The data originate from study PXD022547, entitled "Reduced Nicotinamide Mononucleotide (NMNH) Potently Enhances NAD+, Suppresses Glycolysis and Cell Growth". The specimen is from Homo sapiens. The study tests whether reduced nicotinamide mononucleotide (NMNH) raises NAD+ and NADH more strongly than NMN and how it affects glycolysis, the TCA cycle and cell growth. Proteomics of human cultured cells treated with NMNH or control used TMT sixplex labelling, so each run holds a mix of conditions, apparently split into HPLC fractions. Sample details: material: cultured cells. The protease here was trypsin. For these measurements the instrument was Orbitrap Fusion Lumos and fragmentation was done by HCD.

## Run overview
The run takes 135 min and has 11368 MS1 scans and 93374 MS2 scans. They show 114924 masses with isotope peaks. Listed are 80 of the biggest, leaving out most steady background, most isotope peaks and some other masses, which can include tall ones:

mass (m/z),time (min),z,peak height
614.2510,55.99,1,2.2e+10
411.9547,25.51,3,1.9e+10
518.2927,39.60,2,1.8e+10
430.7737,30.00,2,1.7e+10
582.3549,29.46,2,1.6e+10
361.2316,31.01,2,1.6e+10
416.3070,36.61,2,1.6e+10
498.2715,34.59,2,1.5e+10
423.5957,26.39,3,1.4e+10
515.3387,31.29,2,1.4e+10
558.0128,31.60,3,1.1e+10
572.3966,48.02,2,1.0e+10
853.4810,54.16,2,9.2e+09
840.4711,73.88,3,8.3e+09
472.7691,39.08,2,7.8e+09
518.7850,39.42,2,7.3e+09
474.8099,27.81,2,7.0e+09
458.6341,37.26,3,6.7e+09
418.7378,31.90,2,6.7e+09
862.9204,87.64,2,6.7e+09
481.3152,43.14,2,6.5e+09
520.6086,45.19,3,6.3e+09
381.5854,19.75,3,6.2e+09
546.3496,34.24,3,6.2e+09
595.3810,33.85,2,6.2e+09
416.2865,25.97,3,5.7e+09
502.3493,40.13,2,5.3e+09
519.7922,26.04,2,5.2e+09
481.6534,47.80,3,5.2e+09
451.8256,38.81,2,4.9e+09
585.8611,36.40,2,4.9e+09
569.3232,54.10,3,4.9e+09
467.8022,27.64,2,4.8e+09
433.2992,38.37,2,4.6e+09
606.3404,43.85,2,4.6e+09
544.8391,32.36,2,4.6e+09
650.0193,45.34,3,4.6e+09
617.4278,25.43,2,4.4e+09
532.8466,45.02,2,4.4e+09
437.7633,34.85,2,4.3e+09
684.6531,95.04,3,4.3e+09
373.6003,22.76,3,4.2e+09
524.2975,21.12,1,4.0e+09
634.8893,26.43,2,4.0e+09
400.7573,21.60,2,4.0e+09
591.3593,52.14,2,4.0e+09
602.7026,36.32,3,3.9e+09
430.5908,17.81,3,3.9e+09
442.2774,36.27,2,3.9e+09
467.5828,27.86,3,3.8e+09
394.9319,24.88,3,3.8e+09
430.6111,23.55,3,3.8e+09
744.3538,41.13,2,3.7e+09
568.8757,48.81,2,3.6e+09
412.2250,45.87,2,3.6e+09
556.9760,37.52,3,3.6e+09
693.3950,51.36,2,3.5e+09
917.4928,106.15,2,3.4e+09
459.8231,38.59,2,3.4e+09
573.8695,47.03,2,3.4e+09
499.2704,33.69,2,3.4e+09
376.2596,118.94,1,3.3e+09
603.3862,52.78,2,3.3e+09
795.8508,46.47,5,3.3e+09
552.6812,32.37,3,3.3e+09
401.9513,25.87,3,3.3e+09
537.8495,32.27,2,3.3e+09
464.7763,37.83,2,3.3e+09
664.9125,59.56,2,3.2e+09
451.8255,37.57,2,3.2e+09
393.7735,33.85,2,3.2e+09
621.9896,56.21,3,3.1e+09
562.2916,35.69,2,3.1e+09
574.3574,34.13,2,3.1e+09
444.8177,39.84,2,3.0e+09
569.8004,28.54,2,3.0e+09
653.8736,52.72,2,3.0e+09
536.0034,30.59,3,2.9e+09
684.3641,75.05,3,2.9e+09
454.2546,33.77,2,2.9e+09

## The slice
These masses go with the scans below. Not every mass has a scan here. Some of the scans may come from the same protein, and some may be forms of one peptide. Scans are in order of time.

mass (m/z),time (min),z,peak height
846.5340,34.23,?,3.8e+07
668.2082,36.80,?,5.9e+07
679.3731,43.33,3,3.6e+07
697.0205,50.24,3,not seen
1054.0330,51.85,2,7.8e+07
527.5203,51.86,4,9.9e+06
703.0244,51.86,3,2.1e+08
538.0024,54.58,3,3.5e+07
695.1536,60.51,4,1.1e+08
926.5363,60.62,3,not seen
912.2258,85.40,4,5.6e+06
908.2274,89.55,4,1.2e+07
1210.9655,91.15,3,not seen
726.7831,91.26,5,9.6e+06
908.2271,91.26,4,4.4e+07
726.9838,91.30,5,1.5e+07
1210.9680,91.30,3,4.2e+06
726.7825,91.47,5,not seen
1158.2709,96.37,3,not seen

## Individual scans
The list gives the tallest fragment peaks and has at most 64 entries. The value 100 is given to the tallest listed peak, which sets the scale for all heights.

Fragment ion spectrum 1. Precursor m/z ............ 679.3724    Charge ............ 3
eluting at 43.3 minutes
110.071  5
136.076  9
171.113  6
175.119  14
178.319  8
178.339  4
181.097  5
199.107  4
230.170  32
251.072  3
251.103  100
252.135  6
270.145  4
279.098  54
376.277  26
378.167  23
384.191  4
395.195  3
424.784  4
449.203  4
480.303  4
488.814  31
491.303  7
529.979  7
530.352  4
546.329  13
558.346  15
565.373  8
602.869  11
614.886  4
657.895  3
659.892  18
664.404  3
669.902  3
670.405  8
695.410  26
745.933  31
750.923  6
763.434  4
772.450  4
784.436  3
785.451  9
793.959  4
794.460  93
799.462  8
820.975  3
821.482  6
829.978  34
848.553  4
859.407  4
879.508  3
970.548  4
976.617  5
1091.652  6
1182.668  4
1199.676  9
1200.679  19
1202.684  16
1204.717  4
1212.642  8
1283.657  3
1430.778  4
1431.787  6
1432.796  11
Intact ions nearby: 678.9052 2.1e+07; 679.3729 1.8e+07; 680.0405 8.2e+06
Proposed sequence: DYVAPTANLDQK(tmt)DK(tmt)
Match confidence: firm, 99%
Peak labels: [(136.076, "immonium Y"), (171.113, "internal VA"), (181.097, "internal PT-18"), (199.107, "internal PT"), (230.170, "tag ion"), (251.103, "a(2)"), (252.135, "internal APT-18"), (270.145, "internal APT"), (279.098, "b(2)"), (376.277, "y(1)"), (378.167, "b(3)"), (384.191, "internal PTAN"), (424.784, "y(3)^2+"), (449.203, "b(4)"), (480.303, "y(4)-17^2+"), (488.814, "y(4)^2+"), (491.303, "y(2)"), (546.329, "y(5)^2+"), (602.869, "y(6)^2+"), (659.892, "y(7)^2+"), (695.410, "y(8)^2+"), (745.933, "y(9)^2+"), (785.451, "y(10)-18^2+"), (794.460, "y(10)^2+"), (820.975, "y(11)-18^2+"), (821.482, "y(11)-18^2+ isotope"), (829.978, "y(11)^2+"), (879.508, "y(12)^2+"), (976.617, "y(4)"), (1091.652, "y(5)")]

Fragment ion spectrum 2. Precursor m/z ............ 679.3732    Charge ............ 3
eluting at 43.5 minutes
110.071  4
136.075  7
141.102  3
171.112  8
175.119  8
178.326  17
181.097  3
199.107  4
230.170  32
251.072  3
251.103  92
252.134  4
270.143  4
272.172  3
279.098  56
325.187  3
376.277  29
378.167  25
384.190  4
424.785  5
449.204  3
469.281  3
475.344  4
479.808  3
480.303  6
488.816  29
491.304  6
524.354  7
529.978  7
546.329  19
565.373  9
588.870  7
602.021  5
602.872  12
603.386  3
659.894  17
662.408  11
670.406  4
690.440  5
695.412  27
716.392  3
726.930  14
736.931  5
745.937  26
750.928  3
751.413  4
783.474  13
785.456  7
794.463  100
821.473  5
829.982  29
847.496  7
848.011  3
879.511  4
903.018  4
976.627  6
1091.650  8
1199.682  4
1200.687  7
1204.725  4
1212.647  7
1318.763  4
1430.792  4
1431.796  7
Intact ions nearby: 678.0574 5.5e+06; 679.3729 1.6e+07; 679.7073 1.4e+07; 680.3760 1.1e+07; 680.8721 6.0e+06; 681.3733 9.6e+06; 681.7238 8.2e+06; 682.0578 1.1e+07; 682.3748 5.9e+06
The same precursor as scan 1 and at about the same time. Shared peaks include that scan's y(5)^2+, y(6)^2+, y(7)^2+, y(8)^2+, y(9)^2+, y(10)^2+, y(11)^2+ and y(12)^2+.
Proposed sequence: DYVAPTANLDQK(tmt)DK(tmt)
Match confidence: firm, 99%
Peak labels: [(136.075, "immonium Y"), (171.112, "internal VA"), (181.097, "internal PT-18"), (199.107, "internal PT"), (230.170, "tag ion"), (251.103, "a(2)"), (279.098, "b(2)"), (376.277, "y(1)"), (378.167, "b(3)"), (384.190, "internal PTAN"), (424.785, "y(3)^2+"), (449.204, "b(4)"), (479.808, "y(4)-18^2+"), (480.303, "y(4)-17^2+"), (488.816, "y(4)^2+"), (491.304, "y(2)"), (546.329, "y(5)^2+"), (602.872, "y(6)^2+"), (659.894, "y(7)^2+"), (695.412, "y(8)^2+"), (736.931, "y(9)-18^2+"), (745.937, "y(9)^2+"), (785.456, "y(10)-18^2+"), (794.463, "y(10)^2+"), (821.473, "y(11)-17^2+"), (829.982, "y(11)^2+"), (879.511, "y(12)^2+"), (976.627, "y(4)"), (1091.650, "y(5)"), (1204.725, "y(6)")]

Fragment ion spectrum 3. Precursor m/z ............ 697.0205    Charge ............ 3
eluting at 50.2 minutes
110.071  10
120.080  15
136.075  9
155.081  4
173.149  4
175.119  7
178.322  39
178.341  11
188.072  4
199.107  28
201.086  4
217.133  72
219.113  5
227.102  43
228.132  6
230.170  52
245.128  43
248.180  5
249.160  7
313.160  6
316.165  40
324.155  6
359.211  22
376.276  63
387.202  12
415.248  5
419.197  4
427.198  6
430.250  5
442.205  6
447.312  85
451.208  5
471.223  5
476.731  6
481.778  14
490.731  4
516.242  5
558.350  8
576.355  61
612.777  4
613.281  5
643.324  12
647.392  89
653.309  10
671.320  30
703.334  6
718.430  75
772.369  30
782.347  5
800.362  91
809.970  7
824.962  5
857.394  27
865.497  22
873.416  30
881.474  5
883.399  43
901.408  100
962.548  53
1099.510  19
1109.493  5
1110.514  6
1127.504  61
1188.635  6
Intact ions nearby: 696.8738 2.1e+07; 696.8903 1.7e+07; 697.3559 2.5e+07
Proposed sequence: (tmt)-EAD(-h2o)GSETPEPFAAEAK(tmt)
Match confidence: tentative, 60%
Other possibilities: (tmt)-EADGS(-h2o)ETPEPFAAEAK(tmt) - speculative, 25%
Peak labels, assuming the first: [(120.080, "immonium F"), (199.107, "internal TP"), (201.086, "internal AE"), (217.133, "internal PF-28"), (219.113, "internal FA"), (227.102, "internal PE"), (230.170, "tag ion"), (245.128, "internal PF"), (316.165, "internal PFA"), (324.155, "internal PEP"), (359.211, "b(1)"), (376.276, "y(1)"), (387.202, "internal PFAA"), (430.250, "b(2)"), (447.312, "y(2)"), (471.223, "internal PEPF"), (481.778, "y(7)^2+"), (516.242, "internal PFAAE"), (558.350, "y(3)-18"), (576.355, "y(3)"), (643.324, "a(5)"), (647.392, "y(4)"), (653.309, "b(5)-18"), (671.320, "b(5)"), (718.430, "y(5)"), (772.369, "a(6)"), (782.347, "b(6)-18"), (800.362, "b(6)"), (865.497, "y(6)"), (873.416, "a(7)"), (883.399, "b(7)-18"), (901.408, "b(7)"), (962.548, "y(7)"), (1099.510, "a(9)"), (1109.493, "b(9)-18"), (1127.504, "b(9)"), (1188.635, "y(9)")]

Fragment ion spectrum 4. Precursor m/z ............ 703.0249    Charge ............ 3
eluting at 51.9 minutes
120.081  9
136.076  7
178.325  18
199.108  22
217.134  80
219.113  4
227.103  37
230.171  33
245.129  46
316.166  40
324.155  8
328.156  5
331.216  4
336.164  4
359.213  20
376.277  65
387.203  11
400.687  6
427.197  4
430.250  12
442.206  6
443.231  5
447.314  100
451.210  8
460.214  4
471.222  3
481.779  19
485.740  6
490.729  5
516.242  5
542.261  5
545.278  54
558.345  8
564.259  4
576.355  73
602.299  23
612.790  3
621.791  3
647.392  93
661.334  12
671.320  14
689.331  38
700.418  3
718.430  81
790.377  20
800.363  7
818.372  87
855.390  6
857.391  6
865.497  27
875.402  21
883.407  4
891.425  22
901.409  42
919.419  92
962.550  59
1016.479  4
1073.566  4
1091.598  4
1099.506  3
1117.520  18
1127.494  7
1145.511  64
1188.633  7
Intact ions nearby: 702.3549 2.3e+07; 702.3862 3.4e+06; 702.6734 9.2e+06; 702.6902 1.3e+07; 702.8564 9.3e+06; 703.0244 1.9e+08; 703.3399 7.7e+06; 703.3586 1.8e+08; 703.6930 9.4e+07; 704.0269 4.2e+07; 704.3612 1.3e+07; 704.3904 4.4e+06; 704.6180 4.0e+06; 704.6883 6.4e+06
Proposed sequence: (tmt)-EADGSETPEPFAAEAK(tmt)
Match confidence: firm, 99%
Peak labels: [(120.081, "immonium F"), (199.108, "internal TP"), (217.134, "internal PF-28"), (219.113, "internal FA"), (227.103, "internal PE"), (230.171, "tag ion"), (245.129, "internal PF"), (316.166, "internal PFA"), (324.155, "internal PEP"), (331.216, "a(1)"), (359.213, "b(1)"), (376.277, "y(1)"), (387.203, "internal PFAA"), (430.250, "b(2)"), (447.314, "y(2)"), (471.222, "internal PEPF"), (481.779, "y(7)^2+"), (516.242, "internal PFAAE"), (542.261, "internal PEPFA"), (545.278, "b(3)"), (558.345, "y(3)-18"), (576.355, "y(3)"), (602.299, "b(4)"), (647.392, "y(4)"), (661.334, "a(5)"), (671.320, "b(5)-18"), (689.331, "b(5)"), (700.418, "y(5)-18"), (718.430, "y(5)"), (790.377, "a(6)"), (800.363, "b(6)-18"), (818.372, "b(6)"), (865.497, "y(6)"), (891.425, "a(7)"), (901.409, "b(7)-18"), (919.419, "b(7)"), (962.550, "y(7)"), (1016.479, "b(8)"), (1091.598, "y(8)"), (1117.520, "a(9)"), (1127.494, "b(9)-18"), (1145.511, "b(9)")]

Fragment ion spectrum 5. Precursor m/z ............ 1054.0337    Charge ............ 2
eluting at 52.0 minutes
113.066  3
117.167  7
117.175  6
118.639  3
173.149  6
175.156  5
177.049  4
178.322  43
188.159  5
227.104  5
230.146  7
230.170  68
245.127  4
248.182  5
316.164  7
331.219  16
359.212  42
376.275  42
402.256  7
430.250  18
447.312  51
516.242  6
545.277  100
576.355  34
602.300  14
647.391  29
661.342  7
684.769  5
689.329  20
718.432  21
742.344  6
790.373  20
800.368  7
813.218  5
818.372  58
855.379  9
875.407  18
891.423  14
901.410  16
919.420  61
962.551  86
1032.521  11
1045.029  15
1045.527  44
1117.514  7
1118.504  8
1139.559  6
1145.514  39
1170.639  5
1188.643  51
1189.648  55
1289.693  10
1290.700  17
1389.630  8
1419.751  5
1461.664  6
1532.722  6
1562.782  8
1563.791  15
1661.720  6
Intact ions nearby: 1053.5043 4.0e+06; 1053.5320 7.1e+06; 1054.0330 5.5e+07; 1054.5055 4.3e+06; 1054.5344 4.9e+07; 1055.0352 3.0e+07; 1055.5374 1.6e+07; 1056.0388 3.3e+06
The same neutral mass as scan 4, at another charge and at about the same time. Recurring here: scan 4's b(7), b(9), y(1), y(2), y(3), y(4), y(5) and y(7).
Proposed sequence: (tmt)-EADGSETPEPFAAEAK(tmt)
Match confidence: firm, 99%
Peak labels: [(227.104, "internal PE"), (230.170, "tag ion"), (245.127, "internal PF"), (316.164, "internal PFA"), (331.219, "a(1)"), (359.212, "b(1)"), (376.275, "y(1)"), (402.256, "a(2)"), (430.250, "b(2)"), (447.312, "y(2)"), (516.242, "internal PFAAE"), (545.277, "b(3)"), (576.355, "y(3)"), (602.300, "b(4)"), (647.391, "y(4)"), (689.329, "b(5)"), (718.432, "y(5)"), (790.373, "a(6)"), (800.368, "b(6)-18"), (818.372, "b(6)"), (891.423, "a(7)"), (901.410, "b(7)-18"), (919.420, "b(7)"), (962.551, "y(7)"), (1045.029, "precursor-18^2+"), (1045.527, "precursor-17^2+"), (1117.514, "a(9)"), (1145.514, "b(9)"), (1170.639, "y(9)-18"), (1188.643, "y(9)"), (1189.648, "y(9) isotope"), (1289.693, "y(10)"), (1389.630, "b(11)"), (1562.782, "y(13)")]

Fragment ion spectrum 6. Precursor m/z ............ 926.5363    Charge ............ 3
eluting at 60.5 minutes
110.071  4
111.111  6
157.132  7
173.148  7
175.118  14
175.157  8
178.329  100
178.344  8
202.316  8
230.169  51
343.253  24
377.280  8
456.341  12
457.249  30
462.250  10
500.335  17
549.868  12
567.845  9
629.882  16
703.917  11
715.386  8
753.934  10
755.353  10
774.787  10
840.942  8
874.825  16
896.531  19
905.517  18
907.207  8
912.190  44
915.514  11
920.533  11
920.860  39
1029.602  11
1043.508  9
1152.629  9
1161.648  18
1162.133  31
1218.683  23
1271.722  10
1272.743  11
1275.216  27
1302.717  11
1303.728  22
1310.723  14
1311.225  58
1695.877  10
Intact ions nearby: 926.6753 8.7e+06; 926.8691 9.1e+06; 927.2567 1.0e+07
Proposed sequence: (tmt)-LIGK(tmt)EVC(cam)FTIENK(tmt)TPQGR
Match confidence: firm, 99%
Peak labels: [(175.118, "y(1)"), (230.169, "tag ion"), (343.253, "b(1)"), (456.341, "b(2)"), (457.249, "y(4)"), (500.335, "b(5)^2+"), (549.868, "b(6)^2+"), (629.882, "b(7)^2+"), (753.934, "b(9)^2+"), (920.533, "precursor-18^3+"), (920.860, "precursor-17^3+"), (1029.602, "y(7)"), (1152.629, "y(16)-18^2+"), (1161.648, "y(16)^2+"), (1271.722, "y(9)")]

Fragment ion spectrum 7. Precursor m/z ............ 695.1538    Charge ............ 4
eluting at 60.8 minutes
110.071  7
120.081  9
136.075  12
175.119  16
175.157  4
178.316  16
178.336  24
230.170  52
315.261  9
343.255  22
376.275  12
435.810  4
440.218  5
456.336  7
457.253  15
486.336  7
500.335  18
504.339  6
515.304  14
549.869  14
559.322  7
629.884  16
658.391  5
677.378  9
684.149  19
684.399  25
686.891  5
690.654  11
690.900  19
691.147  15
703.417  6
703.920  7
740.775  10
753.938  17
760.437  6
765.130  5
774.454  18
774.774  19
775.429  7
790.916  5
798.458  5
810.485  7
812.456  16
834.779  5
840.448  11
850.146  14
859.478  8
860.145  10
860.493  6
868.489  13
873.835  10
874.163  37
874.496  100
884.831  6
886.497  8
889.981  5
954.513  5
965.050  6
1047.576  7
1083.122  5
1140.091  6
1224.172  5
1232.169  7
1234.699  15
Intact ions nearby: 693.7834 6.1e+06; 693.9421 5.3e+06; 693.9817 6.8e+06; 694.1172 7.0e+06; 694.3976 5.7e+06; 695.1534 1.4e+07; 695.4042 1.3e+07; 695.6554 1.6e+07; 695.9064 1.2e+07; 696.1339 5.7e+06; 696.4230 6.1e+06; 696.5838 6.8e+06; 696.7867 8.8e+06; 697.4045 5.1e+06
The same neutral mass as scan 6, in a different charge state and at about the same time. The peaks in common include that scan's b(1), b(2), b(5)^2+, b(6)^2+, b(7)^2+, b(9)^2+, y(1) and y(4).
Proposed sequence: (tmt)-LIGK(tmt)EVC(cam)FTIENK(tmt)TPQGR
Match confidence: firm, 99%
Peak labels: [(120.081, "immonium F"), (175.119, "y(1)"), (230.170, "tag ion"), (315.261, "a(1)"), (343.255, "b(1)"), (435.810, "b(4)^2+"), (456.336, "b(2)"), (457.253, "y(4)"), (500.335, "b(5)^2+"), (515.304, "y(7)^2+"), (549.869, "b(6)^2+"), (629.884, "b(7)^2+"), (686.891, "y(10)^2+"), (690.654, "precursor-18^4+"), (690.900, "precursor-17^4+"), (691.147, "precursor-17^4+ isotope"), (703.417, "b(8)^2+"), (703.920, "b(8)^2+ isotope"), (740.775, "b(13)^3+"), (753.938, "b(9)^2+"), (774.454, "b(14)^3+"), (810.485, "b(10)^2+"), (812.456, "y(17)^3+"), (840.448, "y(12)^2+"), (889.981, "y(13)^2+")]

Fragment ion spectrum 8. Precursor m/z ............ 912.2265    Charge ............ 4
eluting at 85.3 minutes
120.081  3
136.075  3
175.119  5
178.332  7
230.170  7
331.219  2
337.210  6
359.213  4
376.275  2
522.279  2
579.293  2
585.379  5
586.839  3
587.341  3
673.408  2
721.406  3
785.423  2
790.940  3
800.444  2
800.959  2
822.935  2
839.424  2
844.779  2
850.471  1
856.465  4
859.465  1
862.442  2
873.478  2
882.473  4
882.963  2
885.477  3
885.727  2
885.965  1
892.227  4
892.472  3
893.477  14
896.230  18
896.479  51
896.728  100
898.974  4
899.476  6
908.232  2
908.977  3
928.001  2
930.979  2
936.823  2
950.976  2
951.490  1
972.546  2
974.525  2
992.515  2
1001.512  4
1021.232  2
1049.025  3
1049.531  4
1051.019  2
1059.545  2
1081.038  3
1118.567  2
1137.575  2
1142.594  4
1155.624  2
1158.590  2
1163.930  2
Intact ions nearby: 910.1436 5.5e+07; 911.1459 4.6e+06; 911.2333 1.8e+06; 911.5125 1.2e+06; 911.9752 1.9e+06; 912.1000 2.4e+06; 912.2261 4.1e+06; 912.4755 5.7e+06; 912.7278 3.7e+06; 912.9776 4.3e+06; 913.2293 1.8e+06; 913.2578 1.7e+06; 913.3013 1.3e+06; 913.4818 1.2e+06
Proposed sequence: (tmt)-EYGM(ox)IYLGK(tmt)DTN(deam)GENIAESLVAEGLATRR
Match confidence: firm, 98%
Peak labels: [(136.075, "immonium Y"), (175.119, "y(1)"), (230.170, "tag ion"), (331.219, "y(2)"), (337.210, "y(6)^2+"), (359.213, "b(1)"), (522.279, "b(2)"), (579.293, "b(3)"), (586.839, "y(11)^2+"), (587.341, "y(11)^2+ isotope"), (673.408, "y(6)"), (785.423, "y(7)-17"), (800.444, "y(15)^2+"), (822.935, "b(10)^2+"), (839.424, "b(5)"), (856.465, "y(8)-17"), (873.478, "y(8)"), (893.477, "y(17)^2+"), (896.230, "precursor-64^4+"), (896.479, "precursor-64^4+ isotope"), (896.728, "precursor-64^4+ 2nd isotope"), (930.979, "b(12)^2+"), (950.976, "y(18)^2+"), (972.546, "y(9)"), (992.515, "y(19)-18^2+"), (1001.512, "y(19)^2+"), (1081.038, "b(15)^2+"), (1137.575, "b(16)^2+")]

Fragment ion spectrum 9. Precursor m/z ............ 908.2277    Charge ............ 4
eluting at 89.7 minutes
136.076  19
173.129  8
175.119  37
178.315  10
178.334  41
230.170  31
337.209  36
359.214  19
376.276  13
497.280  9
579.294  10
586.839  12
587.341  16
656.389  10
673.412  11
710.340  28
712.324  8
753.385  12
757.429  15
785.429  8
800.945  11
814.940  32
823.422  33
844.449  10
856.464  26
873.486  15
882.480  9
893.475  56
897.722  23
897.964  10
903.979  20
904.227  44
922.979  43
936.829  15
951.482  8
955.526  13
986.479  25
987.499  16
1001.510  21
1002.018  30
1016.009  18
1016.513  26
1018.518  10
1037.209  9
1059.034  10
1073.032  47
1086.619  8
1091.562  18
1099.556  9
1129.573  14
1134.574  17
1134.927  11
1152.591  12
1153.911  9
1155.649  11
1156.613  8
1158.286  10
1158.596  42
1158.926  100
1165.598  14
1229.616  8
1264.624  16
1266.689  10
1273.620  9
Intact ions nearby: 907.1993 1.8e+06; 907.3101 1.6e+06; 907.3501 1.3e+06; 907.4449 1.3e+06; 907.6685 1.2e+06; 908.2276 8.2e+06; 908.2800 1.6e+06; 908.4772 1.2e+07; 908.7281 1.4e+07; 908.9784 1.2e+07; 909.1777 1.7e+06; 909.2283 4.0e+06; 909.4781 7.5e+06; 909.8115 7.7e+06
Against scan 8, the neutral mass is about 16.00 Da lighter. The peaks in common include that scan's b(3), y(1), y(6), y(6)^2+, y(8), y(11)^2+, y(17)^2+ and y(19)^2+. Moved by the same mass, divided by the ion's charge: scan 8's b(5) to 823.422, b(10)^2+ to 814.940, b(12)^2+ to 922.979, b(15)^2+ to 1073.032, b(16)^2+ to 1129.573.
Proposed sequence: (tmt)-EYGMIYLGK(tmt)DTN(deam)GENIAESLVAEGLATRR
Match confidence: firm, 98%
Peak labels: [(136.076, "immonium Y"), (175.119, "y(1)"), (230.170, "tag ion"), (337.209, "y(6)^2+"), (359.214, "b(1)"), (579.294, "b(3)"), (586.839, "y(11)^2+"), (587.341, "y(11)^2+ isotope"), (656.389, "y(6)-17"), (673.412, "y(6)"), (710.340, "b(4)"), (757.429, "b(9)^2+"), (785.429, "y(7)-17"), (814.940, "b(10)^2+"), (823.422, "b(5)"), (844.449, "y(22)^3+"), (856.464, "y(8)-17"), (873.486, "y(8)"), (893.475, "y(17)^2+"), (903.979, "precursor-17^4+"), (904.227, "precursor-17^4+ isotope"), (922.979, "b(12)^2+"), (951.482, "b(13)^2+"), (955.526, "y(9)-17"), (986.479, "b(6)"), (1001.510, "y(19)^2+"), (1002.018, "y(19)^2+ isotope"), (1016.009, "b(14)^2+"), (1016.513, "b(14)^2+ isotope"), (1059.034, "y(20)^2+"), (1073.032, "b(15)^2+"), (1099.556, "b(7)"), (1129.573, "b(16)^2+"), (1152.591, "b(28)^3+"), (1155.649, "y(11)-17"), (1229.616, "b(18)^2+"), (1264.624, "b(19)-17^2+")]

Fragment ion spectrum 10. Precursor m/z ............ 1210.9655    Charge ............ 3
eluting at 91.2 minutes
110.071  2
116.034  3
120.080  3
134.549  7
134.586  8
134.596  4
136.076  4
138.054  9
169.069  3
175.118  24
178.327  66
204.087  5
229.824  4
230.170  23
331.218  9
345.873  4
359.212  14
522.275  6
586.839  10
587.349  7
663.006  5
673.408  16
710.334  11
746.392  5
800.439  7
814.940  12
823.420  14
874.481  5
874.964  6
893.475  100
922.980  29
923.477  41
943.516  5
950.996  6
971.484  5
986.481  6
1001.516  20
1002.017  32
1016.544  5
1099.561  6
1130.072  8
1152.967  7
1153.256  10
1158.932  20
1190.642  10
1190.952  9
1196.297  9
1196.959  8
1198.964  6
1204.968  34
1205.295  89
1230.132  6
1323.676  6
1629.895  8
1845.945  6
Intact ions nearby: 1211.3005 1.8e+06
Proposed sequence: (tmt)-EYGMIYLGK(tmt)DTN(deam)GENIAESLVAEGLATRR via the M+1 peak
Match confidence: good, 90%
Peak labels: [(136.076, "immonium Y"), (175.118, "y(1)"), (230.170, "tag ion"), (331.218, "y(2)"), (359.212, "b(1)"), (522.275, "b(2)"), (586.839, "y(11)^2+"), (673.408, "y(6)"), (710.334, "b(4)"), (800.439, "y(15)^2+"), (814.940, "b(10)^2+"), (823.420, "b(5)"), (893.475, "y(17)^2+"), (922.980, "b(12)^2+"), (923.477, "b(12)^2+ isotope"), (950.996, "y(18)^2+"), (986.481, "b(6)"), (1001.516, "y(19)^2+"), (1002.017, "y(19)^2+ isotope"), (1099.561, "b(7)"), (1204.968, "precursor-17^3+"), (1205.295, "precursor-17^3+ isotope")]

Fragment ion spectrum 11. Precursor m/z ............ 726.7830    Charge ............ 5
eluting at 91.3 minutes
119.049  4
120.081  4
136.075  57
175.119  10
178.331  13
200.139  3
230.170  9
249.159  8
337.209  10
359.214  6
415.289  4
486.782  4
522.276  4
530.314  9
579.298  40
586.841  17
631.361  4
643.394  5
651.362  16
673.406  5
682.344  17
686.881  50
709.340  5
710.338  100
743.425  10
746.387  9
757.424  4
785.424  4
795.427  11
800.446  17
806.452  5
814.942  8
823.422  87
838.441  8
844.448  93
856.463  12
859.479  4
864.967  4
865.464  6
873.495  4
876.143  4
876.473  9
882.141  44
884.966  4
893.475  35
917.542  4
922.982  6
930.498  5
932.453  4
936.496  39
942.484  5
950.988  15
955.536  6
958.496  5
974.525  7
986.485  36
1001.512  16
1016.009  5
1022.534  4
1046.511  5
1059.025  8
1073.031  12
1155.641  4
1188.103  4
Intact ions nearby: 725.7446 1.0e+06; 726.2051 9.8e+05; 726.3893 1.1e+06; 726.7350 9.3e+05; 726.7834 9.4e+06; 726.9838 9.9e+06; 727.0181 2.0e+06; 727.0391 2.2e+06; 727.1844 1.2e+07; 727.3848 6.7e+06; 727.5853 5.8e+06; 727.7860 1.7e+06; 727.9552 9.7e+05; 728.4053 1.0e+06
The same neutral mass as scan 9, at another charge, but 2 min later. The peaks in common include scan 9's y(6), y(6)^2+, y(8), y(11)^2+, y(17)^2+, y(19)^2+, y(20)^2+ and y(22)^3+.
Proposed sequence: (tmt)-EYGMIYLGK(tmt)DTN(deam)GENIAESLVAEGLATRR
Match confidence: firm, 99%
Peak labels: [(136.075, "immonium Y"), (175.119, "y(1)"), (230.170, "tag ion"), (337.209, "y(6)^2+"), (359.214, "b(1)"), (415.289, "internal GK(tmt)"), (486.782, "y(9)^2+"), (522.276, "b(2)"), (530.314, "internal GK(tmt)D"), (579.298, "b(3)"), (586.841, "y(11)^2+"), (631.361, "internal GK(tmt)DT"), (643.394, "internal LGK(tmt)D"), (651.362, "y(12)^2+"), (673.406, "y(6)"), (682.344, "a(4)"), (686.881, "y(13)^2+"), (710.338, "b(4)"), (743.425, "y(14)^2+"), (757.424, "b(9)^2+"), (785.424, "y(7)-17"), (795.427, "a(5)"), (800.446, "y(15)^2+"), (814.942, "b(10)^2+"), (823.422, "b(5)"), (844.448, "y(22)^3+"), (856.463, "y(8)-17"), (864.967, "y(16)^2+"), (865.464, "b(11)^2+"), (873.495, "y(8)"), (882.141, "y(23)^3+"), (884.966, "y(17)-17^2+"), (893.475, "y(17)^2+"), (922.982, "b(12)^2+"), (936.496, "y(24)^3+"), (942.484, "b(13)-18^2+"), (950.988, "y(18)^2+"), (955.536, "y(9)-17"), (958.496, "a(6)"), (986.485, "b(6)"), (1001.512, "y(19)^2+"), (1016.009, "b(14)^2+"), (1059.025, "y(20)^2+"), (1073.031, "b(15)^2+"), (1155.641, "y(11)-17")]

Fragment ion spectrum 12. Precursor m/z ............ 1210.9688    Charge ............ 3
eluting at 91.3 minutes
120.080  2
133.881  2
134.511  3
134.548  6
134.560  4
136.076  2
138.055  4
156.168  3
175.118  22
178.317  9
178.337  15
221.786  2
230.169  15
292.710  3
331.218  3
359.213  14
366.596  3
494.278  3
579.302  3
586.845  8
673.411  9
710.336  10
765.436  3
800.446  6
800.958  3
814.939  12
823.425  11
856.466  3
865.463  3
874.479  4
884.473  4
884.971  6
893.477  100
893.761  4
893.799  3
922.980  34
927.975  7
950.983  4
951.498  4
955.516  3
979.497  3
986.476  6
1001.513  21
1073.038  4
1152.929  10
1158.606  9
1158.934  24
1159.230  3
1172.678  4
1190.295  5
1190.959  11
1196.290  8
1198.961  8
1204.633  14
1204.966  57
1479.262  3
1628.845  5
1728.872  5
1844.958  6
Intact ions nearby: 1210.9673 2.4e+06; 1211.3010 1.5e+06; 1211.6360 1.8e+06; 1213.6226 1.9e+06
Proposed sequence: (tmt)-EYGMIYLGK(tmt)DTN(deam)GENIAESLVAEGLATRR via the M+1 peak
Match confidence: good, 90%
Peak labels: [(136.076, "immonium Y"), (175.118, "y(1)"), (230.169, "tag ion"), (331.218, "y(2)"), (359.213, "b(1)"), (494.278, "a(2)"), (579.302, "b(3)"), (586.845, "y(11)^2+"), (673.411, "y(6)"), (710.336, "b(4)"), (800.446, "y(15)^2+"), (814.939, "b(10)^2+"), (823.425, "b(5)"), (856.466, "y(8)-17"), (865.463, "b(11)^2+"), (884.473, "y(17)-18^2+"), (884.971, "y(17)-17^2+"), (893.477, "y(17)^2+"), (922.980, "b(12)^2+"), (950.983, "y(18)^2+"), (951.498, "b(13)^2+"), (955.516, "y(9)-17"), (986.476, "b(6)"), (1001.513, "y(19)^2+"), (1073.038, "b(15)^2+"), (1172.678, "y(11)"), (1204.633, "precursor-18^3+"), (1204.966, "precursor-17^3+"), (1479.262, "b(23)^2+"), (1628.845, "b(10)"), (1844.958, "b(12)")]

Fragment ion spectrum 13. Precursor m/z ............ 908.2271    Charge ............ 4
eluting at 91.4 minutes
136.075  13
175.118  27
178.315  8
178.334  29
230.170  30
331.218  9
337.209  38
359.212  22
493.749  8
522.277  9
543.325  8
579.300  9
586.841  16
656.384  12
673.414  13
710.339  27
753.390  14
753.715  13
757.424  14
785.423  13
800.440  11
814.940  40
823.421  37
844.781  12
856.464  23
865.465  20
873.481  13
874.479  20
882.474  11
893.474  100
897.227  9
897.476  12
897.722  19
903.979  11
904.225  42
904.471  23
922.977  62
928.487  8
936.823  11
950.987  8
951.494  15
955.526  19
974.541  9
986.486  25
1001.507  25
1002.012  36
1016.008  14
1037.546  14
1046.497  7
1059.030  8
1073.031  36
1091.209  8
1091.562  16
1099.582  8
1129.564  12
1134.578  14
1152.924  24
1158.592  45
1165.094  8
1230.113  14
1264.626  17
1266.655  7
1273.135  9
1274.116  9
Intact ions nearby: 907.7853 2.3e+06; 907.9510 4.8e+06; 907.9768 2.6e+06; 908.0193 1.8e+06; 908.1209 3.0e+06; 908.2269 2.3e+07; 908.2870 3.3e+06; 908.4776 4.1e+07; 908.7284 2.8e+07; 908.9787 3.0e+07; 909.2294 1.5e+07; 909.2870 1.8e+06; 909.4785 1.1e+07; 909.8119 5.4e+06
The same neutral mass as scan 11, at another charge and at about the same time. Recurring here: that scan's y(6)^2+, y(8), y(11)^2+, y(15)^2+, y(17)^2+, y(18)^2+, y(19)^2+ and y(20)^2+.
Proposed sequence: (tmt)-EYGMIYLGK(tmt)DTN(deam)GENIAESLVAEGLATRR
Match confidence: firm, 99%
Peak labels: [(136.075, "immonium Y"), (175.118, "y(1)"), (230.170, "tag ion"), (331.218, "y(2)"), (337.209, "y(6)^2+"), (359.212, "b(1)"), (522.277, "b(2)"), (543.325, "y(10)^2+"), (579.300, "b(3)"), (586.841, "y(11)^2+"), (656.384, "y(6)-17"), (673.414, "y(6)"), (710.339, "b(4)"), (757.424, "b(9)^2+"), (785.423, "y(7)-17"), (800.440, "y(15)^2+"), (814.940, "b(10)^2+"), (823.421, "b(5)"), (856.464, "y(8)-17"), (865.465, "b(11)^2+"), (873.481, "y(8)"), (893.474, "y(17)^2+"), (903.979, "precursor-17^4+"), (904.225, "precursor-17^4+ isotope"), (904.471, "precursor-17^4+ 2nd isotope"), (922.977, "b(12)^2+"), (950.987, "y(18)^2+"), (951.494, "b(13)^2+"), (955.526, "y(9)-17"), (986.486, "b(6)"), (1001.507, "y(19)^2+"), (1002.012, "y(19)^2+ isotope"), (1016.008, "b(14)^2+"), (1059.030, "y(20)^2+"), (1073.031, "b(15)^2+"), (1099.582, "b(7)"), (1129.564, "b(16)^2+"), (1165.094, "b(17)^2+"), (1264.626, "b(19)-17^2+"), (1273.135, "b(19)^2+")]

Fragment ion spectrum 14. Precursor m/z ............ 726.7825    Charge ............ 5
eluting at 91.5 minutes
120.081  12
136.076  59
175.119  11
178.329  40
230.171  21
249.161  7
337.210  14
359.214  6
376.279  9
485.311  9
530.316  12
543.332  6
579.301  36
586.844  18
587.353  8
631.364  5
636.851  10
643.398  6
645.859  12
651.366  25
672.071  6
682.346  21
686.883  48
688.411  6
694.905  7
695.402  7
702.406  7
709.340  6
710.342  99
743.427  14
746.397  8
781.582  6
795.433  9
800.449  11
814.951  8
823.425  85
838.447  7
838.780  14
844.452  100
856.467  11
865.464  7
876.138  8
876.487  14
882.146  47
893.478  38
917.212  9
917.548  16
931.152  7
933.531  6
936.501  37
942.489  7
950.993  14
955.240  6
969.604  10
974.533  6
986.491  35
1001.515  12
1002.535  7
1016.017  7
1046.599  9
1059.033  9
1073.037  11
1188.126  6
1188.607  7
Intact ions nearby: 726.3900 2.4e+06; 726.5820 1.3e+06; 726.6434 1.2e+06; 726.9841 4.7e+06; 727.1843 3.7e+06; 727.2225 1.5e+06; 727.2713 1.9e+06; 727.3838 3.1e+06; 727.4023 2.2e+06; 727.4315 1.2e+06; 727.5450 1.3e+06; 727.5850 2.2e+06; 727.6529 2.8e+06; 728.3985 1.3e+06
The same precursor as scan 11 and at about the same time. The peaks in common include that scan's y(15)^2+, y(17)^2+, y(18)^2+, y(19)^2+, y(20)^2+, y(22)^3+, y(23)^3+ and y(24)^3+.
Proposed sequence: (tmt)-EYGMIYLGK(tmt)DTN(deam)GENIAESLVAEGLATRR
Match confidence: firm, 98%
Peak labels: [(136.076, "immonium Y"), (175.119, "y(1)"), (230.171, "tag ion"), (337.210, "y(6)^2+"), (359.214, "b(1)"), (530.316, "internal GK(tmt)D"), (543.332, "y(10)^2+"), (579.301, "b(3)"), (586.844, "y(11)^2+"), (631.364, "internal GK(tmt)DT"), (643.398, "internal LGK(tmt)D"), (651.366, "y(12)^2+"), (682.346, "a(4)"), (686.883, "y(13)^2+"), (710.342, "b(4)"), (743.427, "y(14)^2+"), (795.433, "a(5)"), (800.449, "y(15)^2+"), (814.951, "b(10)^2+"), (823.425, "b(5)"), (844.452, "y(22)^3+"), (856.467, "y(8)-17"), (865.464, "b(11)^2+"), (882.146, "y(23)^3+"), (893.478, "y(17)^2+"), (936.501, "y(24)^3+"), (942.489, "b(13)-18^2+"), (950.993, "y(18)^2+"), (986.491, "b(6)"), (1001.515, "y(19)^2+"), (1016.017, "b(14)^2+"), (1059.033, "y(20)^2+"), (1073.037, "b(15)^2+")]

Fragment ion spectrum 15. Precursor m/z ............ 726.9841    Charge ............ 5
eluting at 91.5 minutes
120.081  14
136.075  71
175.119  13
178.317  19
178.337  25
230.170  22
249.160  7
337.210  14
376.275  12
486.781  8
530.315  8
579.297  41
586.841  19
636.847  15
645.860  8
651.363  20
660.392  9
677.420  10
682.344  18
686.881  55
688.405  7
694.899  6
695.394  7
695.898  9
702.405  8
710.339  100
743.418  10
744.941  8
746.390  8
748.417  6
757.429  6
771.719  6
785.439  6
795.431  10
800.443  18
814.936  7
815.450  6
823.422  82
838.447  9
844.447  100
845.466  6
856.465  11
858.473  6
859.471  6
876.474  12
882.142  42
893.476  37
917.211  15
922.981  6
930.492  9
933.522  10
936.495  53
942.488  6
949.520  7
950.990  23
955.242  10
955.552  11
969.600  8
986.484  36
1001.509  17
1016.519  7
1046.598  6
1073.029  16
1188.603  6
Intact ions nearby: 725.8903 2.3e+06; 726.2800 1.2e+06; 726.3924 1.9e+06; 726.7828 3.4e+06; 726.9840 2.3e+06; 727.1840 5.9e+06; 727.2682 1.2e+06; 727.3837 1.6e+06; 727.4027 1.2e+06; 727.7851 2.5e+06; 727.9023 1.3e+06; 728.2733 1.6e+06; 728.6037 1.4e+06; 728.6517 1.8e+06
Proposed sequence: (tmt)-EYGMIYLGK(tmt)DTN(deam)GENIAESLVAEGLATRR via the M+1 peak
Match confidence: good, 90%
Peak labels: [(136.075, "immonium Y"), (175.119, "y(1)"), (230.170, "tag ion"), (337.210, "y(6)^2+"), (486.781, "y(9)^2+"), (530.315, "internal GK(tmt)D"), (579.297, "b(3)"), (586.841, "y(11)^2+"), (651.363, "y(12)^2+"), (682.344, "a(4)"), (686.881, "y(13)^2+"), (710.339, "b(4)"), (743.418, "y(14)^2+"), (748.417, "b(9)-18^2+"), (757.429, "b(9)^2+"), (795.431, "a(5)"), (800.443, "y(15)^2+"), (814.936, "b(10)^2+"), (823.422, "b(5)"), (844.447, "y(22)^3+"), (856.465, "y(8)-17"), (882.142, "y(23)^3+"), (893.476, "y(17)^2+"), (922.981, "b(12)^2+"), (936.495, "y(24)^3+"), (942.488, "b(13)-18^2+"), (950.990, "y(18)^2+"), (986.484, "b(6)"), (1001.509, "y(19)^2+"), (1073.029, "b(15)^2+")]

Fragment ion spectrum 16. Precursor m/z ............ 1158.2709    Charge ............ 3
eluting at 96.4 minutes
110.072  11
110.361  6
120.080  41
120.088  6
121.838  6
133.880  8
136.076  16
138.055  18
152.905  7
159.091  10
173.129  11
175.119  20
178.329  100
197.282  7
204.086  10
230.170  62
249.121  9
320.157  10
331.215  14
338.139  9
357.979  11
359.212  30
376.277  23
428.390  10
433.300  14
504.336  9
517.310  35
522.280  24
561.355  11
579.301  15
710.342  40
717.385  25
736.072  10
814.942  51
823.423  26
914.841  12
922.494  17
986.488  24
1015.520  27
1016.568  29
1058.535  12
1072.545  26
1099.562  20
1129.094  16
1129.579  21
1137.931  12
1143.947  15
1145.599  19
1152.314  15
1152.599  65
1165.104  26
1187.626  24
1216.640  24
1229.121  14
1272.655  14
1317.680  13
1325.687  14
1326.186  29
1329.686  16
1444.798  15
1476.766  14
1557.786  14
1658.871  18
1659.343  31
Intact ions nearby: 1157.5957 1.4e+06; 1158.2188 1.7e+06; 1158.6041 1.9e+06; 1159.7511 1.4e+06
Against scan 14, the neutral mass is about 157.09 Da lighter. Shared peaks include that scan's b(1), b(3), b(4), b(5), b(6), b(10)^2+ and y(1).
Proposed sequence: (tmt)-EYGMIYLGK(tmt)DTNGENIAESLVAEGLATR
Match confidence: firm, 99%
Peak labels: [(136.076, "immonium Y"), (175.119, "y(1)"), (230.170, "tag ion"), (331.215, "a(1)"), (359.212, "b(1)"), (517.310, "y(5)"), (522.280, "b(2)"), (579.301, "b(3)"), (710.342, "b(4)"), (717.385, "y(7)"), (814.942, "b(10)^2+"), (823.423, "b(5)"), (922.494, "b(12)^2+"), (986.488, "b(6)"), (1015.520, "b(14)^2+"), (1016.568, "y(10)"), (1072.545, "b(15)^2+"), (1099.562, "b(7)"), (1129.094, "b(16)^2+"), (1145.599, "y(11)"), (1152.599, "precursor-17^3+"), (1187.626, "y(21)^2+"), (1216.640, "y(12)"), (1229.121, "b(18)^2+"), (1272.655, "b(19)^2+"), (1325.687, "y(23)^2+"), (1326.186, "y(23)^2+ isotope"), (1557.786, "y(27)^2+")]

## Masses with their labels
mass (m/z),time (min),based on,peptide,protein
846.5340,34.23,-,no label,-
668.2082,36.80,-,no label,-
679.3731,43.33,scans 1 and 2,DYVAPTANLDQK(tmt)DK(tmt),SND1
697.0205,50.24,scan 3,(tmt)-EAD(-h2o)GSETPEPFAAEAK(tmt) (site uncertain),SND1
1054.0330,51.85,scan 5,(tmt)-EADGSETPEPFAAEAK(tmt),SND1
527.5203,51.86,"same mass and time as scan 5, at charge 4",(tmt)-EADGSETPEPFAAEAK(tmt),SND1
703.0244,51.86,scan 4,(tmt)-EADGSETPEPFAAEAK(tmt),SND1
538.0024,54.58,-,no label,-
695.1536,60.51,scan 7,(tmt)-LIGK(tmt)EVC(cam)FTIENK(tmt)TPQGR,SND1
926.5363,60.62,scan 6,(tmt)-LIGK(tmt)EVC(cam)FTIENK(tmt)TPQGR,SND1
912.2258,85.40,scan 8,(tmt)-EYGM(ox)IYLGK(tmt)DTN(deam)GENIAESLVAEGLATRR,SND1
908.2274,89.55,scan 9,(tmt)-EYGMIYLGK(tmt)DTN(deam)GENIAESLVAEGLATRR,SND1
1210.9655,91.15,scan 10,(tmt)-EYGMIYLGK(tmt)DTN(deam)GENIAESLVAEGLATRR via the M+1 peak,SND1
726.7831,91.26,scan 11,(tmt)-EYGMIYLGK(tmt)DTN(deam)GENIAESLVAEGLATRR,SND1
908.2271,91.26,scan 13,(tmt)-EYGMIYLGK(tmt)DTN(deam)GENIAESLVAEGLATRR,SND1
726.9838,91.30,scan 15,(tmt)-EYGMIYLGK(tmt)DTN(deam)GENIAESLVAEGLATRR via the M+1 peak,SND1
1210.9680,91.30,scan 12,(tmt)-EYGMIYLGK(tmt)DTN(deam)GENIAESLVAEGLATRR via the M+1 peak,SND1
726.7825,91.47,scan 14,(tmt)-EYGMIYLGK(tmt)DTN(deam)GENIAESLVAEGLATRR,SND1
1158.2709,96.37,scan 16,(tmt)-EYGMIYLGK(tmt)DTNGENIAESLVAEGLATR,SND1

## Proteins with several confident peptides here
- Scans 1, 2, 3, 4, 5, 6, 7, 8, 9, 10, 11, 12, 13, 14, 15 and 16: 5 peptides of Staphylococcal nuclease domain-containing protein 1 (SND1, Q7KZF4). These scans cover residues 90-136, 234-249 and 328-341 of its 910 residues.